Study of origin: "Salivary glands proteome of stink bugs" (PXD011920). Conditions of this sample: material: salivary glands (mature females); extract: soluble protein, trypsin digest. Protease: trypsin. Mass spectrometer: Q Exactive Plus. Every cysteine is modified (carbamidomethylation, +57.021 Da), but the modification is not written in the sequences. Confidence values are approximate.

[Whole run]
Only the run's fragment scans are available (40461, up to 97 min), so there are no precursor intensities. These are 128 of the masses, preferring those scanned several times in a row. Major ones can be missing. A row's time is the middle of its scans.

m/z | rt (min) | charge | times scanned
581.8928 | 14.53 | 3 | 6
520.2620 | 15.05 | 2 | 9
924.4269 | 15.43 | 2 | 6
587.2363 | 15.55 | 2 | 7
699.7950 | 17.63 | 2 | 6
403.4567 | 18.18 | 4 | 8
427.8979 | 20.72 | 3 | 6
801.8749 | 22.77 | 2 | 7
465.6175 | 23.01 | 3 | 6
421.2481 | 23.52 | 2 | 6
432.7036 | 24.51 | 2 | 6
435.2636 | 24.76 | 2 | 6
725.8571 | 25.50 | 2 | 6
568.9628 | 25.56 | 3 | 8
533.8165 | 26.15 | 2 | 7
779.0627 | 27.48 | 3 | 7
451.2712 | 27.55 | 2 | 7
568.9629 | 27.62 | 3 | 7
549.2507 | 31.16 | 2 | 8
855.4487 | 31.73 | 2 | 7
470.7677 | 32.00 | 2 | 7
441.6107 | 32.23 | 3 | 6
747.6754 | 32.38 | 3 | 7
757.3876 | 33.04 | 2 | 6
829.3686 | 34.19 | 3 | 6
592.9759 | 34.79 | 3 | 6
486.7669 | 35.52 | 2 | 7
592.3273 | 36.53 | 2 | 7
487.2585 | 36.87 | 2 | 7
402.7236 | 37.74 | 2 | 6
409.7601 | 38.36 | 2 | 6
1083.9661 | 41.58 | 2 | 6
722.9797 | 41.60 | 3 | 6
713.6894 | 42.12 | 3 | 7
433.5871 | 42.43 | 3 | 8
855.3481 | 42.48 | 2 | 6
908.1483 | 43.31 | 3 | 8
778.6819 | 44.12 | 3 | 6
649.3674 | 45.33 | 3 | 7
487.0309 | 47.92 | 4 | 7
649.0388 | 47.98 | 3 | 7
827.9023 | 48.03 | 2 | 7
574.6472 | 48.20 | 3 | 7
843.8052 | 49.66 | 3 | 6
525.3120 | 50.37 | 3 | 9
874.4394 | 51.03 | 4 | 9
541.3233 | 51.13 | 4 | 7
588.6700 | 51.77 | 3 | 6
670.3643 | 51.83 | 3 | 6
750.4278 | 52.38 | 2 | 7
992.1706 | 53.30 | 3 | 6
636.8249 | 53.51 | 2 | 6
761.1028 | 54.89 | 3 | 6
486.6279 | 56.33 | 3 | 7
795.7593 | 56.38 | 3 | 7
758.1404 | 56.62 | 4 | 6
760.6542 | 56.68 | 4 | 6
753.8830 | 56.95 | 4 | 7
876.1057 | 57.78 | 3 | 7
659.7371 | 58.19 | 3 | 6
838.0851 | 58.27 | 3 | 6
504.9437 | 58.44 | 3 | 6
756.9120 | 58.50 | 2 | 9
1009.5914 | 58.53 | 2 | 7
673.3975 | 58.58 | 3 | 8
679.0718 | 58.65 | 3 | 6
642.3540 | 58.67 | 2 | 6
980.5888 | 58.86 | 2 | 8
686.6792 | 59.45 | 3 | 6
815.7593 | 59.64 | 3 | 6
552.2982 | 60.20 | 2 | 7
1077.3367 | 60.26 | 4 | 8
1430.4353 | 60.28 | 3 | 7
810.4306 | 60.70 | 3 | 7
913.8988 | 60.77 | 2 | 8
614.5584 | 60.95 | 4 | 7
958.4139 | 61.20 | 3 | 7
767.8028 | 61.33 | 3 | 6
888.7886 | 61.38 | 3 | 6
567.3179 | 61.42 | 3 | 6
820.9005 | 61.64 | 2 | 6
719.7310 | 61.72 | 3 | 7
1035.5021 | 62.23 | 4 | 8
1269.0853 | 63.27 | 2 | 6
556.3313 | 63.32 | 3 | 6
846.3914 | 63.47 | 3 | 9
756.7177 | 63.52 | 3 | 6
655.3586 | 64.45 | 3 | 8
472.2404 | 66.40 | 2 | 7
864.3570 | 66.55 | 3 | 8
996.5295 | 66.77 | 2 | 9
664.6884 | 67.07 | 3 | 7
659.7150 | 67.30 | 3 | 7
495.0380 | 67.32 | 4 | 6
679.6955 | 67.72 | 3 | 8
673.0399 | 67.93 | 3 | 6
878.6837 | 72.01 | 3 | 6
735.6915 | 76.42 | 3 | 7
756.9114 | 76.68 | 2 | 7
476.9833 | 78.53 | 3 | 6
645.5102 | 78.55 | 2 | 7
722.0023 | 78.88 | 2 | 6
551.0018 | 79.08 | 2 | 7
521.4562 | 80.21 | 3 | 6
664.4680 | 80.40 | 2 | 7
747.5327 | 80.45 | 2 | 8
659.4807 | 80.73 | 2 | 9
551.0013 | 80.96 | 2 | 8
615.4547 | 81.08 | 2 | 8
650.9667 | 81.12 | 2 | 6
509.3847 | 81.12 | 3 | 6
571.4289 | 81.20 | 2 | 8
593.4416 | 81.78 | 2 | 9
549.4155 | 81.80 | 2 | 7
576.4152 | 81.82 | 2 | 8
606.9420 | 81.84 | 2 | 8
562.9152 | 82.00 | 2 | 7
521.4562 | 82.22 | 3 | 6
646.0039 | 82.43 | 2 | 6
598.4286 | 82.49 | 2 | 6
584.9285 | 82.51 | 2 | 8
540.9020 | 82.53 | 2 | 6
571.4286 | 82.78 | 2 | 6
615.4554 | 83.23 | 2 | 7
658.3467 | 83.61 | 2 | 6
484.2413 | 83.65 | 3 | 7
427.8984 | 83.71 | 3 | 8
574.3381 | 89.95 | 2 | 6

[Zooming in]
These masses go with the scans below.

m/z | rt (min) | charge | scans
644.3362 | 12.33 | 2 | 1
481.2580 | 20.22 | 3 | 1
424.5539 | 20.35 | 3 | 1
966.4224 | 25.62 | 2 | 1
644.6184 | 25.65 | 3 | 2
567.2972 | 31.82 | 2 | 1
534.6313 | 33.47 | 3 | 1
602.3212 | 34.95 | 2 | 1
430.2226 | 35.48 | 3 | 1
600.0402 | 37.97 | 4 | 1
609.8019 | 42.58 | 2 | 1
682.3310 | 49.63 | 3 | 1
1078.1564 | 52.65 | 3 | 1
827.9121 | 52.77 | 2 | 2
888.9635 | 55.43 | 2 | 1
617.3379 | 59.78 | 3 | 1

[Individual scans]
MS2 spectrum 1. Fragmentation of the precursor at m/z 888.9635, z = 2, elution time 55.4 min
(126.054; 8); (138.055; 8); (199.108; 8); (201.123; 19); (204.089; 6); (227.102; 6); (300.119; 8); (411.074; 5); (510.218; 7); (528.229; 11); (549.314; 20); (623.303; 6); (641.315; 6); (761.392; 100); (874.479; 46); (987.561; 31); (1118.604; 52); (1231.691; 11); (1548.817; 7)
Marked peaks:
- y6, 761.39
- y9, 1118.60
- y7, 874.48
- y8, 987.56
- y4, 549.31
- a2, 201.12
- y10, 1231.69
- b5-H2O, 528.23
- y13, 1548.82
- b6-H2O, 641.32
Match: EVTDTIMLIPDQVFR (prob. 0.99)

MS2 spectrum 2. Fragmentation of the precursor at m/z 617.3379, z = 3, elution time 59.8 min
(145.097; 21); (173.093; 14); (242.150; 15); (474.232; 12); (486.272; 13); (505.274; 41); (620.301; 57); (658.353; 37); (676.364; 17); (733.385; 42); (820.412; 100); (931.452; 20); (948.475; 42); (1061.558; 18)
Marked peaks:
- y7, 820.41
- y5, 620.30
- y6, 733.39
- y8, 948.48
- y4, 505.27
- b7-H2O, 658.35
- a2, 145.10
- y8-NH3, 931.45
- y9, 1061.56
- b7, 676.36
- internal-LQ, 242.15
- b2, 173.09
- b5-H2O, 474.23
Match: TATFAIAILQSLDTQTR (prob. 0.99)

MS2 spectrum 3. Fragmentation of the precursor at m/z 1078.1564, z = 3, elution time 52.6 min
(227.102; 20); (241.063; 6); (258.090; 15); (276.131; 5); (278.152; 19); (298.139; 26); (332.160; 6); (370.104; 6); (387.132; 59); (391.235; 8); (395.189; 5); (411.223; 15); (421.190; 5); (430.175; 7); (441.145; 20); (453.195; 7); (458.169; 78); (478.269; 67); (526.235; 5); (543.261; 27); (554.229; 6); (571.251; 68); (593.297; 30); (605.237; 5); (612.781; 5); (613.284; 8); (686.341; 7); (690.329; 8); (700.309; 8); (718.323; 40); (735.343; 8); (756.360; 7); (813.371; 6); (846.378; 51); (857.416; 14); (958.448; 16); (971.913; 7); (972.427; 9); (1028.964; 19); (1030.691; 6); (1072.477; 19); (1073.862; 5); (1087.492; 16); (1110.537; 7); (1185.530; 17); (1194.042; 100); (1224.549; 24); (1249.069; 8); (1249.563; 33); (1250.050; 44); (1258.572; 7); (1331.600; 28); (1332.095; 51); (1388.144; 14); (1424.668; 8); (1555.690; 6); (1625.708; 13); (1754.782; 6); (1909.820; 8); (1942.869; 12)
Marked peaks:
- y21²⁺, 1194.04
- b4, 458.17
- b5, 571.25
- y4, 478.27
- b3, 387.13
- y23²⁺ 13C, 1332.10
- b7, 846.38
- b6, 718.32
- y22-NH3²⁺, 1249.56
- y5, 593.30
- y23²⁺, 1331.60
- a5, 543.26
- internal-PEA, 298.14
- y10, 1224.55
- internal-PE, 227.10
- y2, 278.15
- parent-NH3³⁺, 1072.48
- y21-NH3²⁺, 1185.53
- y9, 1087.49
- y8, 958.45
- b2, 258.09
- internal-PEAL, 411.22
- y24²⁺, 1388.14
- y7, 857.42
- y14, 1625.71
- y22-H2O²⁺, 1249.07
- y3, 391.24
- b6-H2O, 700.31
- a6, 690.33
- a4, 430.18
- y17²⁺, 971.91
- y6, 756.36
- y15, 1754.78
- internal-PSF, 332.16
- y14²⁺, 813.37
- internal-FQ, 276.13
- y10²⁺, 612.78
Match: CPEALFQPSFLGMEACGIHETTYDSIMK (prob. 0.99)

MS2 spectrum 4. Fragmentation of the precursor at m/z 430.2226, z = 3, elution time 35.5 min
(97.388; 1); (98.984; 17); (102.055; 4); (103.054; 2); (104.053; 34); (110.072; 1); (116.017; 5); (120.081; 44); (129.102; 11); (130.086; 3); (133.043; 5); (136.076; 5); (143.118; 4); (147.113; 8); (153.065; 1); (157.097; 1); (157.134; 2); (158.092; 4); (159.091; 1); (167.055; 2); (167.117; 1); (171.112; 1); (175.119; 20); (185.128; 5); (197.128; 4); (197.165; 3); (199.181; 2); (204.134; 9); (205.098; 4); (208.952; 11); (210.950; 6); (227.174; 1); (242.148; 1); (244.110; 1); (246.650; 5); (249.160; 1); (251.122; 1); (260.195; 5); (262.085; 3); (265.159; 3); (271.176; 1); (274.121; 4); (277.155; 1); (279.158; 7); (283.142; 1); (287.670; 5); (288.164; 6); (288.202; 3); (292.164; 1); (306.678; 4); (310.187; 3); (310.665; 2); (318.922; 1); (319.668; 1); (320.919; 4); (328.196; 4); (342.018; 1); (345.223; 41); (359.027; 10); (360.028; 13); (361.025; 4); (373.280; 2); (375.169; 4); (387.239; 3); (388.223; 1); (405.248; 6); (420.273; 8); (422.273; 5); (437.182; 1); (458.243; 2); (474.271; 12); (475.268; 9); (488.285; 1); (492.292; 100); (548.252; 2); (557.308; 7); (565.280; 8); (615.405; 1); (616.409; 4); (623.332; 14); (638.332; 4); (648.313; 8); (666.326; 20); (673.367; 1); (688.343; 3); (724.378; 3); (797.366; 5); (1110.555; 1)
Marked peaks:
- y4, 492.29
- imm. F, 120.08
- y3, 345.22
- imm. M, 104.05
- b5, 666.33
- y1, 175.12
- y5, 623.33
- y4-NH3, 475.27
- b5-H2O, 648.31
- b4, 565.28
- b3, 405.25
- imm. C(cam), 133.04
- b6, 797.37
- imm. Y, 136.08
- y4²⁺, 246.65
- internal-LCT, 375.17
- y1-NH3, 158.09
- y3-NH3, 328.20
- a5, 638.33
- internal-LC, 274.12
- internal-FG, 205.10
- internal-GL-CO, 143.12
- internal-CT, 262.09
- b3-H2O, 387.24
- y2, 288.20
- y6, 724.38
- b4-NH3, 548.25
- internal-YL-CO, 249.16
- y2-NH3, 271.18
- internal-GL, 171.11
- internal-YL, 277.16
- internal-YLC, 437.18
- b2, 292.16
- b3-NH3, 388.22
- b4²⁺, 283.14
Match: KYLCTMFGLR (prob. 0.99)

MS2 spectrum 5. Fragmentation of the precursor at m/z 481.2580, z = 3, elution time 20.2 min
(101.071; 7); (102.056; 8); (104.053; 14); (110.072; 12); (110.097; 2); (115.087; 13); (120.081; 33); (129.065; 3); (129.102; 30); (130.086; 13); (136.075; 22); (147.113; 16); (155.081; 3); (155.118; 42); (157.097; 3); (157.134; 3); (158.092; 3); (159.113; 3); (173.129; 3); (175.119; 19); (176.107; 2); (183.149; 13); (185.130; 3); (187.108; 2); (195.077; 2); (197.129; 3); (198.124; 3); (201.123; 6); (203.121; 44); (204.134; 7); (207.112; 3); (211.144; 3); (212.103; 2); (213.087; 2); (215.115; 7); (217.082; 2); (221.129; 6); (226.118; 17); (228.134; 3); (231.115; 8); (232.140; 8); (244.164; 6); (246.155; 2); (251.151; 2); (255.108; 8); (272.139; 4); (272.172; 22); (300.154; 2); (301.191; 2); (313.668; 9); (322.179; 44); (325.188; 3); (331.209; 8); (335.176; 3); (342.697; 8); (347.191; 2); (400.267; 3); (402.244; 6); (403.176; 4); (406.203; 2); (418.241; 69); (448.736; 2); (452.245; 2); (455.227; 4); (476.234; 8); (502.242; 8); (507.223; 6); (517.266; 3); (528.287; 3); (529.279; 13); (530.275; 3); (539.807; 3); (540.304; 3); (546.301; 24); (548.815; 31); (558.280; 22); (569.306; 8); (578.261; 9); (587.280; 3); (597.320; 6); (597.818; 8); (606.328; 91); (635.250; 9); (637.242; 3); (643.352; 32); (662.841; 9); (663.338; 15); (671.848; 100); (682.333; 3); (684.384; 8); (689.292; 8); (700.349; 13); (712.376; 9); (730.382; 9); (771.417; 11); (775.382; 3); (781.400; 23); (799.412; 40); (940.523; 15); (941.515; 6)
Marked peaks:
- y12²⁺, 671.85
- y11²⁺, 606.33
- y4, 418.24
- a2, 203.12
- y6²⁺, 322.18
- b7, 799.41
- y6, 643.35
- y10²⁺, 548.82
- internal-VG-CO, 129.10
- y5, 546.30
- b7-H2O, 781.40
- y1, 175.12
- internal-PQ, 226.12
- y9, 940.52
- y12-NH3²⁺, 663.34
- imm. M, 104.05
- internal-PL-CO, 183.15
- a7, 771.42
- y12-H2O²⁺, 662.84
- y7, 730.38
- y6-NH3²⁺, 313.67
- b6, 712.38
- y3, 331.21
- y11-NH3²⁺, 597.82
- a6, 684.38
- b4, 502.24
- y2, 232.14
- b2, 231.12
- imm. Q, 101.07
- y2-NH3, 215.12
- internal-LS, 201.12
- y11-H2O²⁺, 597.32
- internal-MDR, 403.18
- internal-VG, 157.10
- y1-NH3, 158.09
- internal-SV-CO, 159.11
- y10-NH3²⁺, 540.30
- y5-H2O, 528.29
- internal-LS-CO, 173.13
- internal-PQ-CO, 198.12
- y10-H2O²⁺, 539.81
- internal-PL, 211.14
- internal-SV, 187.11
- b5²⁺, 300.15
- b8²⁺, 448.74
Match: VMDRPLSPQSVGR (prob. 0.99)

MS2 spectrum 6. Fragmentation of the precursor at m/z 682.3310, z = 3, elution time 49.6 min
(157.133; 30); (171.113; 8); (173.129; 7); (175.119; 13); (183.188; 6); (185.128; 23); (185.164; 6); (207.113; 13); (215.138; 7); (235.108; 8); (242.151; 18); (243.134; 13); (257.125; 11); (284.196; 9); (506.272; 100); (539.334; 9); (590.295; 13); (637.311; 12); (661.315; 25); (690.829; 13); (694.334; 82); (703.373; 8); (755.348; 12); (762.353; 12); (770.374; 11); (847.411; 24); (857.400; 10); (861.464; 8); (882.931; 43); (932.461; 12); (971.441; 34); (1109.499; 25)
Marked peaks:
- y4, 506.27
- y6, 694.33
- y8, 971.44
- b6, 590.30
- y1, 175.12
- internal-IE, 243.13
- a2, 207.11
- y5, 637.31
- y17-H2O²⁺, 932.46
- internal-AGQ, 257.13
- y7, 857.40
- internal-AVI, 284.20
- b2, 235.11
- b7, 703.37
- internal-AV, 171.11
- internal-IE-CO, 215.14
Match: YAGQAVIELENYGMPFSR (prob. 0.99)

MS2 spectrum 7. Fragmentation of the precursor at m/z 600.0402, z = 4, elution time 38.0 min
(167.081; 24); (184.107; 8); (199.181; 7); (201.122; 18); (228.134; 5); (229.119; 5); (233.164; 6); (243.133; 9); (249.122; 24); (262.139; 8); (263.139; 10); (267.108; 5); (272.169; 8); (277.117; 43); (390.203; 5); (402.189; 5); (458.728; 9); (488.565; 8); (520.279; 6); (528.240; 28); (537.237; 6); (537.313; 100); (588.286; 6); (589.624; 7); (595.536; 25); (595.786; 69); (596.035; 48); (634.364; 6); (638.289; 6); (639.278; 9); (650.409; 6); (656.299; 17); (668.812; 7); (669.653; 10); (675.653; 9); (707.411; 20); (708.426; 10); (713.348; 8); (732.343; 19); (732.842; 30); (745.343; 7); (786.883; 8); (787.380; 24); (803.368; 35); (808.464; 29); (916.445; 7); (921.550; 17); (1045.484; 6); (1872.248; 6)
Marked peaks:
- parent-NH3⁴⁺, 595.79
- parent-NH3⁴⁺ 13C, 596.04
- y6, 803.37
- b12-NH3²⁺, 732.84
- y4, 528.24
- parent-H2O⁴⁺, 595.54
- b12-H2O²⁺, 732.34
- y5, 656.30
- b16³⁺, 669.65
- y7²⁺, 458.73
- y16³⁺, 675.65
- y5-NH3, 639.28
- y17³⁺, 713.35
- y2, 262.14
- y14³⁺, 589.62
- y7, 916.45
- y8, 1045.48
- y5-H2O, 638.29
- y6²⁺, 402.19
- internal-EIF, 390.20
Match: QMLEEHDKLVEEIFQHEDK (prob. 0.99)

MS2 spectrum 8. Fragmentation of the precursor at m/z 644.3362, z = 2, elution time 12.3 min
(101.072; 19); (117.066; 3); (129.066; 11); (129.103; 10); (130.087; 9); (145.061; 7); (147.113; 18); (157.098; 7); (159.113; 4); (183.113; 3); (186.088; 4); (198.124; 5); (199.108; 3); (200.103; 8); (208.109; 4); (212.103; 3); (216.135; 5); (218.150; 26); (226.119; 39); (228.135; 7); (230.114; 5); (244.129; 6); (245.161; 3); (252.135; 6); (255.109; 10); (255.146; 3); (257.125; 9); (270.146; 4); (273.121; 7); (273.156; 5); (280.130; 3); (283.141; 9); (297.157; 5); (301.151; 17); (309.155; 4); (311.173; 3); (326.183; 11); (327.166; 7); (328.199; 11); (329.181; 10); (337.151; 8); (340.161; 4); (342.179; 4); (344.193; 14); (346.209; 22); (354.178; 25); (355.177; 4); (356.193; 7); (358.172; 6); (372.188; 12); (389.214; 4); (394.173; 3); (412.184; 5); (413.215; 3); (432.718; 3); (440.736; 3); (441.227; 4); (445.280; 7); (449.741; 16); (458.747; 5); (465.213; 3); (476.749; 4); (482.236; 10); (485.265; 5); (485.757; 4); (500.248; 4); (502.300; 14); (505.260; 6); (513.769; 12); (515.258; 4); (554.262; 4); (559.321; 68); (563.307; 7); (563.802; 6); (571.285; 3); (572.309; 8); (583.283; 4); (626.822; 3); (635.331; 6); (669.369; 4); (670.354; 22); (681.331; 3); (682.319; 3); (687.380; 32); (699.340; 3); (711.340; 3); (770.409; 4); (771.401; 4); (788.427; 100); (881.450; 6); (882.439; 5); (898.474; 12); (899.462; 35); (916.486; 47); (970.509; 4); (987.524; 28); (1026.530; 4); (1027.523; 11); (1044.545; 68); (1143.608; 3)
Marked peaks: -
Match: unidentified

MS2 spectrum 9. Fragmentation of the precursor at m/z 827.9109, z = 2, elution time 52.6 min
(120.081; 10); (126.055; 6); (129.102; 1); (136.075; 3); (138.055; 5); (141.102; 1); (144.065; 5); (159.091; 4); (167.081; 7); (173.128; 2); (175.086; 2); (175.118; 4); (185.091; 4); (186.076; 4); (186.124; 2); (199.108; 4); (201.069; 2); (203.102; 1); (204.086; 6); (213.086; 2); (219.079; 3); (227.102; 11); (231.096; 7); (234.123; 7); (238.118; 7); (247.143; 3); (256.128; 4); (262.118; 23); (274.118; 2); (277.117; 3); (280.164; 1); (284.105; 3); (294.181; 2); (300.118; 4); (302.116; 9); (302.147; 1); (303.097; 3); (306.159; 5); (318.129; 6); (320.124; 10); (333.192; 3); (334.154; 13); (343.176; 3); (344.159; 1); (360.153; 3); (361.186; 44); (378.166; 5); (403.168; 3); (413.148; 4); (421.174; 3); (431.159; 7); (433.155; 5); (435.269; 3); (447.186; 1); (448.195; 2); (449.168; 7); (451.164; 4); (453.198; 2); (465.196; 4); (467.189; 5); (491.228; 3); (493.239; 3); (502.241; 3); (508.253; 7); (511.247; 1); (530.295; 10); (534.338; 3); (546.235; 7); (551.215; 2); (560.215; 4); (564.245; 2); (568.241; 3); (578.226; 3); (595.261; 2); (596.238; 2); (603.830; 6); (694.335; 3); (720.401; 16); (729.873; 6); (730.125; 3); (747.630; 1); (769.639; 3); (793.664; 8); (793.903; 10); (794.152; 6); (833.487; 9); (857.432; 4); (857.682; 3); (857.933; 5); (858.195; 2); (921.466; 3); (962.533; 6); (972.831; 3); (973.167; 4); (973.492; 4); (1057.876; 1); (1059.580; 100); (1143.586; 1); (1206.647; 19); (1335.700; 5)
Marked peaks:
- y9, 1059.58
- y10, 1206.65
- y6, 720.40
- y9²⁺, 530.30
- b3, 320.12
- imm. F, 120.08
- b3-H2O, 302.12
- y7, 833.49
- b4, 449.17
- b4-H2O, 431.16
- y10²⁺, 603.83
- y8, 962.53
- internal-STE, 318.13
- internal-TEF, 378.17
- y11, 1335.70
- y1, 175.12
- internal-STE-H2O, 300.12
- internal-STEF, 465.20
- a5, 568.24
- y4, 534.34
- a4, 421.17
- y3, 435.27
- b5-H2O, 578.23
- b2, 219.08
- internal-TEF-H2O, 360.15
- b5, 596.24
- b2-H2O, 201.07
Match: MSTEFPEIGEVFIR (prob. 0.99)

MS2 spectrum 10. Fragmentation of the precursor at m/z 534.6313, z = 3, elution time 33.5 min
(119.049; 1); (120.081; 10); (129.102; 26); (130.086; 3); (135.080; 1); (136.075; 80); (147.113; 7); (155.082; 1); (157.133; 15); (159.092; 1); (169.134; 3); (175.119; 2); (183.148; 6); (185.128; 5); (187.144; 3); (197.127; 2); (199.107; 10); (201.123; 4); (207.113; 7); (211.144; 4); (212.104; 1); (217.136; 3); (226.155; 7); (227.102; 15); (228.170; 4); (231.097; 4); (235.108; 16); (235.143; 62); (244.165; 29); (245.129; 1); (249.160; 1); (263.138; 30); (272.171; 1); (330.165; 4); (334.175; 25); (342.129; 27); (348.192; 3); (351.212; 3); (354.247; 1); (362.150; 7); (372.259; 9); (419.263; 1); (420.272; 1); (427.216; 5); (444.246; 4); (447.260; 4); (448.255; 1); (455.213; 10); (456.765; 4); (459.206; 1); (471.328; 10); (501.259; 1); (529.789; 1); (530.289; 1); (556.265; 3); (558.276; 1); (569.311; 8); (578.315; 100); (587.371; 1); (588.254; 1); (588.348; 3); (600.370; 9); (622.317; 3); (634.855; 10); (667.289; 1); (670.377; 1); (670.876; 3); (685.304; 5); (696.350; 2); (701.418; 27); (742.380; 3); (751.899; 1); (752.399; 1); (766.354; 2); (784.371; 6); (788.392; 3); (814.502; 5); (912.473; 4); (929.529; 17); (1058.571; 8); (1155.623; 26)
Marked peaks:
- y10²⁺, 578.32
- imm. Y, 136.08
- a2, 235.14
- b2, 263.14
- y2, 244.17
- internal-PED, 342.13
- y6, 701.42
- y10, 1155.62
- y1-H2O, 129.10
- b3, 334.18
- y8, 929.53
- internal-YA, 235.11
- internal-PE, 227.10
- internal-AL-CO, 157.13
- internal-PE-CO, 199.11
- y4, 471.33
- internal-LPED, 455.21
- y11²⁺, 634.86
- y5, 600.37
- y3, 372.26
- y9, 1058.57
- y10-H2O²⁺, 569.31
- y2-H2O, 226.16
- y1, 147.11
- internal-YA-CO, 207.11
- internal-LP-CO, 183.15
- internal-AL, 185.13
- y7, 814.50
- internal-PEDITE, 685.30
- internal-LP, 211.14
- b4, 447.26
- internal-TE, 231.10
- internal-DIT, 330.17
- internal-VK, 228.17
- y1-NH3, 130.09
- internal-YAL, 348.19
- y6²⁺, 351.21
- y12²⁺, 670.38
- internal-EDIT, 459.21
- a4, 419.26
- b2-H2O, 245.13
- y9²⁺ 13C, 530.29
- y3-H2O, 354.25
- y9²⁺, 529.79
Match: VYALPEDITEVKPK (prob. 0.99)

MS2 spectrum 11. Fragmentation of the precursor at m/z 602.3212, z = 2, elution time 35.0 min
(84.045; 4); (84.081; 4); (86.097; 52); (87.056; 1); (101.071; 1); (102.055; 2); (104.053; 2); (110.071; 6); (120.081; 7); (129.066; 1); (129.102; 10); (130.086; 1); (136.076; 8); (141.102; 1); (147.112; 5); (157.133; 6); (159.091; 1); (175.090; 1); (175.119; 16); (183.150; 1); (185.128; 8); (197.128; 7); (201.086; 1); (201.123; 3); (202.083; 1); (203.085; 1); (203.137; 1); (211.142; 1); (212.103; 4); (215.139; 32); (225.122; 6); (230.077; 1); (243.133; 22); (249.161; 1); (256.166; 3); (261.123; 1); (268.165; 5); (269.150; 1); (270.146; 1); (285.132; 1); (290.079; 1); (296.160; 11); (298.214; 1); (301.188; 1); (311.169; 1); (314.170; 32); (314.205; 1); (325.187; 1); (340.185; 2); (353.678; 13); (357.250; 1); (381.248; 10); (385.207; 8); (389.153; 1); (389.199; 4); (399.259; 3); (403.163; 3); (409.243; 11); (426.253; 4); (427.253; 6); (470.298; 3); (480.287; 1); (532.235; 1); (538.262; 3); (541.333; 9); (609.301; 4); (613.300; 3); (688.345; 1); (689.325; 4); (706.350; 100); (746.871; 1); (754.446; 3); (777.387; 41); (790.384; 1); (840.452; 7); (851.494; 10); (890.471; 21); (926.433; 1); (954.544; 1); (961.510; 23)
Marked peaks:
- y6, 706.35
- imm. L/I, 86.10
- y7, 777.39
- b3, 314.17
- a2, 215.14
- y9, 961.51
- b2, 243.13
- y8, 890.47
- y1, 175.12
- y6²⁺, 353.68
- b3-H2O, 296.16
- b4-H2O, 409.24
- internal-LA, 185.13
- imm. F, 120.08
- internal-LA-CO, 157.13
- b2-H2O, 225.12
- b4, 427.25
- y6-NH3, 689.33
- y5, 609.30
- y7²⁺, 389.20
- imm. E-H2O, 84.05
- y4, 538.26
- internal-ALA, 256.17
- a4, 399.26
- a1, 102.06
- internal-LAL, 298.21
- internal-PAT, 270.15
- y6-H2O, 688.35
Match: ELALAPATFDR (prob. 0.99)

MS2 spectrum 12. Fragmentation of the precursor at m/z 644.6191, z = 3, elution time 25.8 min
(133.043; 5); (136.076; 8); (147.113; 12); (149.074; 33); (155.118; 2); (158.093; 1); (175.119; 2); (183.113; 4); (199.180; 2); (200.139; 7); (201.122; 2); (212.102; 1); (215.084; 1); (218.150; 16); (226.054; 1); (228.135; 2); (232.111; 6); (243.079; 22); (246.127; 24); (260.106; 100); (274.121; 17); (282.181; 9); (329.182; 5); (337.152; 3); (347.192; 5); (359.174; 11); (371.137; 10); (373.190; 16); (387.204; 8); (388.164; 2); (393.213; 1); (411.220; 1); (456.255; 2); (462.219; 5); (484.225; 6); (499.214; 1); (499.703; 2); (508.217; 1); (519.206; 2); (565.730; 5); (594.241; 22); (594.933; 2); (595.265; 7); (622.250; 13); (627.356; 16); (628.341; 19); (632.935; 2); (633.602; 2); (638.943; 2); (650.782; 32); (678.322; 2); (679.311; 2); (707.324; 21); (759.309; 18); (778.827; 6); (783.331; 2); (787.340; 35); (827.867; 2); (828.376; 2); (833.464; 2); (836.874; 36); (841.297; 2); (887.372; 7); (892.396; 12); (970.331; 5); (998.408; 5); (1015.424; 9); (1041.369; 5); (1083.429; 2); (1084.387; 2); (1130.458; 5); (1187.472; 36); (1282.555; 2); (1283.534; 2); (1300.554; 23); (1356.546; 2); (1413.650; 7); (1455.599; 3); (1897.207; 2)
Marked peaks:
- b2, 260.11
- y10, 1187.47
- y14²⁺, 836.87
- y13²⁺, 787.34
- y11²⁺, 650.78
- internal-CI-CO, 246.13
- y11, 1300.55
- b2-NH3, 243.08
- y10²⁺, 594.24
- y12²⁺, 707.32
- y6, 759.31
- internal-CI, 274.12
- internal-VCI, 373.19
- y2, 218.15
- y5, 622.25
- y1, 147.11
- y15-NH3²⁺, 892.40
- b3, 359.17
- y8, 1015.42
- internal-CIL, 387.20
- y7, 887.37
- y2-H2O, 200.14
- y12, 1413.65
- y13-NH3²⁺, 778.83
- a2, 232.11
- y9, 1130.46
- y9²⁺, 565.73
- y8-NH3, 998.41
- y3-H2O, 329.18
- y4, 462.22
- y3, 347.19
- imm. C(cam), 133.04
- b4, 519.21
- y2-NH3, 201.12
- y8-NH3²⁺, 499.70
- y11-H2O, 1282.56
- y11-NH3, 1283.53
- y14-H2O²⁺, 827.87
- internal-QV, 228.14
- internal-QVC, 388.16
- parent-NH3³⁺, 638.94
- y8²⁺, 508.22
- y8-H2O²⁺, 499.21
Match: MQVCILGDQQHCDEAK (prob. 0.99)

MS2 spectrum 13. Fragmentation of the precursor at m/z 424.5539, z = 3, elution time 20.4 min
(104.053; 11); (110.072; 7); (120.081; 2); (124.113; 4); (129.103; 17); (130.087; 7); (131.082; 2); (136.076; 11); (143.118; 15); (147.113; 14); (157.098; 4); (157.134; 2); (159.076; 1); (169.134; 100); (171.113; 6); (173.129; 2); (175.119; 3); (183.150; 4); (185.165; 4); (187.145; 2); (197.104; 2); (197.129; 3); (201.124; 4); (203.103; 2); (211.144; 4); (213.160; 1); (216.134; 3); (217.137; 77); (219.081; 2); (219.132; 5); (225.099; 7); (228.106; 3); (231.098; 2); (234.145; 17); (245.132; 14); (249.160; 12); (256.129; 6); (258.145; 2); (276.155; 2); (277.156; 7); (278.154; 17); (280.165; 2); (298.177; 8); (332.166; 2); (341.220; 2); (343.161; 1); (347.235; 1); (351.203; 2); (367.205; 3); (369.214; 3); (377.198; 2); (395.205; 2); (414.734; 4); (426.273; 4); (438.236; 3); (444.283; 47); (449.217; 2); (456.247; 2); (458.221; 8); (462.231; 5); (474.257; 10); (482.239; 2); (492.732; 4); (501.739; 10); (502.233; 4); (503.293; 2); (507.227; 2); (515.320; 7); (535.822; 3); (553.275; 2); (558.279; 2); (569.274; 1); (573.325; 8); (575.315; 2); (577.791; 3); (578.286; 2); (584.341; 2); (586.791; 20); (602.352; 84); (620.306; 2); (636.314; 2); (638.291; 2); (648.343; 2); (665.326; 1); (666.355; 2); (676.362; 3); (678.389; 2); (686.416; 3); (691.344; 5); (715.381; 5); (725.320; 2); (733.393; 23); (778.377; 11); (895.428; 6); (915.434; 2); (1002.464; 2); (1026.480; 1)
Marked peaks:
- y11²⁺, 586.79
- y2, 278.15
- a2, 129.10
- y1, 147.11
- imm. M, 104.05
- y7, 778.38
- y9²⁺, 501.74
- y8²⁺, 458.22
- imm. H, 110.07
- y1-NH3, 130.09
- y6, 691.34
- y9-H2O²⁺, 492.73
- b2, 157.10
- y11-H2O²⁺, 577.79
- y5, 620.31
- y9, 1002.46
- internal-GISH, 395.21
- y8-H2O²⁺, 449.22
- y10²⁺, 558.28
- y8, 915.43
- y4, 507.23
- internal-GIS, 258.15
- y11-NH3²⁺, 578.29
- internal-LND, 343.16
Match: VGISHSALNDMK (prob. 0.99)
Further peaks fit a co-eluting peptide: LMSAPLSK (2+, m/z 423.74): y2 234.15, b2 245.13, b3 332.17, y4 444.28, y5 515.32, y6 602.35, y7 733.39

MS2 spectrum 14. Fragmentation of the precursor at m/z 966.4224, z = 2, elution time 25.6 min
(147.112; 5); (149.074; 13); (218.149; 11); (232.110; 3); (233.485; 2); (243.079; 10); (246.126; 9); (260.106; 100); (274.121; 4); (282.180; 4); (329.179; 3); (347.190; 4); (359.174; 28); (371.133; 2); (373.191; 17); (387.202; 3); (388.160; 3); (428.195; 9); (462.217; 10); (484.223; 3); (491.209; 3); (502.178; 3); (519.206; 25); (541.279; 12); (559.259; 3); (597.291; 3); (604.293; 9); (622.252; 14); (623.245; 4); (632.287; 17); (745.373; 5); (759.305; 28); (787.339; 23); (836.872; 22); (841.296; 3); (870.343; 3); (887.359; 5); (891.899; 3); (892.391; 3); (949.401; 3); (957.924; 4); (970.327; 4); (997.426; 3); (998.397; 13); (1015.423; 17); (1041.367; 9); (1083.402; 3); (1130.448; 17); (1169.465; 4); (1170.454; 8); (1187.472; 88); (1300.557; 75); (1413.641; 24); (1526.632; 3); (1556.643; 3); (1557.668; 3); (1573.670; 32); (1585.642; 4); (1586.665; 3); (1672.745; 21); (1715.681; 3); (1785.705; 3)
Same neutral mass as scan 12, in a different charge state and at about the same time. Recurring here: that scan's y7, y8, y9, y10, y11, y12, y13²⁺ and y14²⁺.
Marked peaks:
- b2, 260.11
- y10, 1187.47
- y11, 1300.56
- y13, 1573.67
- y6, 759.31
- b3, 359.17
- b4, 519.21
- y12, 1413.64
- y13²⁺, 787.34
- y14²⁺, 836.87
- y14, 1672.75
- y9, 1130.45
- b5, 632.29
- y8, 1015.42
- internal-VCI, 373.19
- y5, 622.25
- y8-NH3, 998.40
- y2, 218.15
- b2-NH3, 243.08
- y4, 462.22
- a5, 604.29
- internal-CI-CO, 246.13
- y10-NH3, 1170.45
- b6, 745.37
- y1, 147.11
- y7, 887.36
- b13, 1585.64
- internal-CI, 274.12
- y3, 347.19
- y10-H2O, 1169.47
- y15-NH3²⁺, 892.39
- y13-NH3, 1556.64
- b4-NH3, 502.18
- y3-H2O, 329.18
- y7-NH3, 870.34
- a4, 491.21
- y15-H2O²⁺, 891.90
- internal-CIL, 387.20
- a2, 232.11
Match: MQVCILGDQQHCDEAK (prob. 0.99)

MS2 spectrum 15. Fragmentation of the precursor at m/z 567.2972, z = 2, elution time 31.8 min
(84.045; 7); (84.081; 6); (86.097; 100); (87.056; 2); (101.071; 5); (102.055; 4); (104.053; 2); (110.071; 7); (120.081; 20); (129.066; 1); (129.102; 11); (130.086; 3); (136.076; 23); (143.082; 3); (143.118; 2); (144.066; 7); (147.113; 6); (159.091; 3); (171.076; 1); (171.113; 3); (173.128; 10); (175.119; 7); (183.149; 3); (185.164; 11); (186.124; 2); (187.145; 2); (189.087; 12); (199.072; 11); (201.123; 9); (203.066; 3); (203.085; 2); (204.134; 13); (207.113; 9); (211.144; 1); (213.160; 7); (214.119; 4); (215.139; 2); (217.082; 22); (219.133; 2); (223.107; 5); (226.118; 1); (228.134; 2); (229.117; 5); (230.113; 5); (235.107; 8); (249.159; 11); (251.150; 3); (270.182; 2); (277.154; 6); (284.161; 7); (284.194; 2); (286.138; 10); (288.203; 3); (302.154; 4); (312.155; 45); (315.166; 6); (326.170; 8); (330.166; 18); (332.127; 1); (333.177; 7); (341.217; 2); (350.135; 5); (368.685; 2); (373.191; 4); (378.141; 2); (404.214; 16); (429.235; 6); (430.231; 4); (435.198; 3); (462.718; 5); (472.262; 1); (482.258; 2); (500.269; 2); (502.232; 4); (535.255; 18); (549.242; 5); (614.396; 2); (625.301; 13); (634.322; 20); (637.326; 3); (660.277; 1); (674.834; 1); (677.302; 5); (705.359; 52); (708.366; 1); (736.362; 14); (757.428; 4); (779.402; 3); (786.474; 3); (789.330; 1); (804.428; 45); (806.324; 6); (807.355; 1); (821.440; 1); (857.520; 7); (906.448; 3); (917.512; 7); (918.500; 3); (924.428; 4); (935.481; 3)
Marked peaks:
- imm. L/I, 86.10
- y7, 705.36
- b3-H2O, 312.16
- y8, 804.43
- b2, 217.08
- y6, 634.32
- b3, 330.17
- y5, 535.26
- y4, 404.21
- y2, 204.13
- a2, 189.09
- b2-H2O, 199.07
- y1-H2O, 129.10
- internal-IV-CO, 185.16
- y3, 333.18
- internal-IV, 213.16
- imm. E-H2O, 84.05
- y9, 917.51
- imm. K-NH3, 84.08
- y1, 147.11
- y3-H2O, 315.17
- b4, 429.24
- imm. E, 102.06
- internal-AVM, 302.15
- internal-AVMA, 373.19
- internal-VA, 171.11
- y1-NH3, 130.09
- internal-VAV, 270.18
- internal-MA, 203.09
- internal-IVA, 284.19
- y2-H2O, 186.12
- b5, 500.27
- imm. M, 104.05
- b5-H2O, 482.26
- internal-VA-CO, 143.12
- internal-TI, 215.14
- internal-TI-CO, 187.15
- internal-MAE, 332.13
Match: DTIVAVMAEGK (prob. 0.99)

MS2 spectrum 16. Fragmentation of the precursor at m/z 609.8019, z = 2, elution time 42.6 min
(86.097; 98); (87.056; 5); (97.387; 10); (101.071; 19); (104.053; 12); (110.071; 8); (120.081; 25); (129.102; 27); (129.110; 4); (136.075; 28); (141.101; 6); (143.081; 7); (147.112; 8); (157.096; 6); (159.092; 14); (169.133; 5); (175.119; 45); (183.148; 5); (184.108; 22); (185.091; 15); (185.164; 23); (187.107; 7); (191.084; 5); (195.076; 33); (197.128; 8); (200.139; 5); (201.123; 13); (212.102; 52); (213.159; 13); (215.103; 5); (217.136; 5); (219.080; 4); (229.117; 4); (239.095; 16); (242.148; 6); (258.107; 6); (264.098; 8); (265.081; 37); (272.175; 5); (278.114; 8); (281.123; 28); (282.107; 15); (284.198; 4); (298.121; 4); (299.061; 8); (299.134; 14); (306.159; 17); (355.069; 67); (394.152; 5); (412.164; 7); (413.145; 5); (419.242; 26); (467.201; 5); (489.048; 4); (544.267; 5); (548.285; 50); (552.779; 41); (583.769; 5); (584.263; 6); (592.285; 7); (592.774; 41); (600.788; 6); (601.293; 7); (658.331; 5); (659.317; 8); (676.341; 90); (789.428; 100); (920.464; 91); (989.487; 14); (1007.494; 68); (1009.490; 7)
Marked peaks:
- y6, 789.43
- imm. L/I, 86.10
- y7, 920.46
- y5, 676.34
- y8, 1007.49
- b2, 212.10
- y4, 548.29
- y1, 175.12
- y9²⁺, 552.78
- b2-NH3, 195.08
- b3-H2O, 281.12
- y3, 419.24
- a2, 184.11
- imm. Q, 101.07
- y2, 306.16
- b3-NH3, 282.11
- internal-PS, 185.09
- y8-H2O, 989.49
- b3, 299.13
- imm. M, 104.05
- y5-NH3, 659.32
- parent-NH3²⁺, 601.29
- b4-H2O, 412.16
- internal-LQ, 242.15
- internal-QE, 258.11
- parent-H2O²⁺, 600.79
- internal-PS-CO, 157.10
- b4-NH3, 413.15
- internal-SM-CO, 191.08
- y5-H2O, 658.33
- a1, 87.06
- y9-NH3²⁺, 544.27
- internal-SM, 219.08
Match: NPSMLQELMR (prob. 0.99)

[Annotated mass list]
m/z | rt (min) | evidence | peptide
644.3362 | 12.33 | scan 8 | no label
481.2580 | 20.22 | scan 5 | VMDRPLSPQSVGR
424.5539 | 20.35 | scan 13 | VGISHSALNDMK
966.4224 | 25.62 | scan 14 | MQVCILGDQQHCDEAK
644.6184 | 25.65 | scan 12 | MQVCILGDQQHCDEAK
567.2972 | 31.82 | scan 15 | DTIVAVMAEGK
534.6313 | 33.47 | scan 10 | VYALPEDITEVKPK
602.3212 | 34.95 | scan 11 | ELALAPATFDR
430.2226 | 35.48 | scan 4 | KYLCTMFGLR
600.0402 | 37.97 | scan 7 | QMLEEHDKLVEEIFQHEDK
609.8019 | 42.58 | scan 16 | NPSMLQELMR
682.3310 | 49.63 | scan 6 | YAGQAVIELENYGMPFSR
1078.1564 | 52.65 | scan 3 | CPEALFQPSFLGMEACGIHETTYDSIMK
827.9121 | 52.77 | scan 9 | MSTEFPEIGEVFIR
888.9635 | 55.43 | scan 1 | EVTDTIMLIPDQVFR
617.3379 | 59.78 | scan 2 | TATFAIAILQSLDTQTR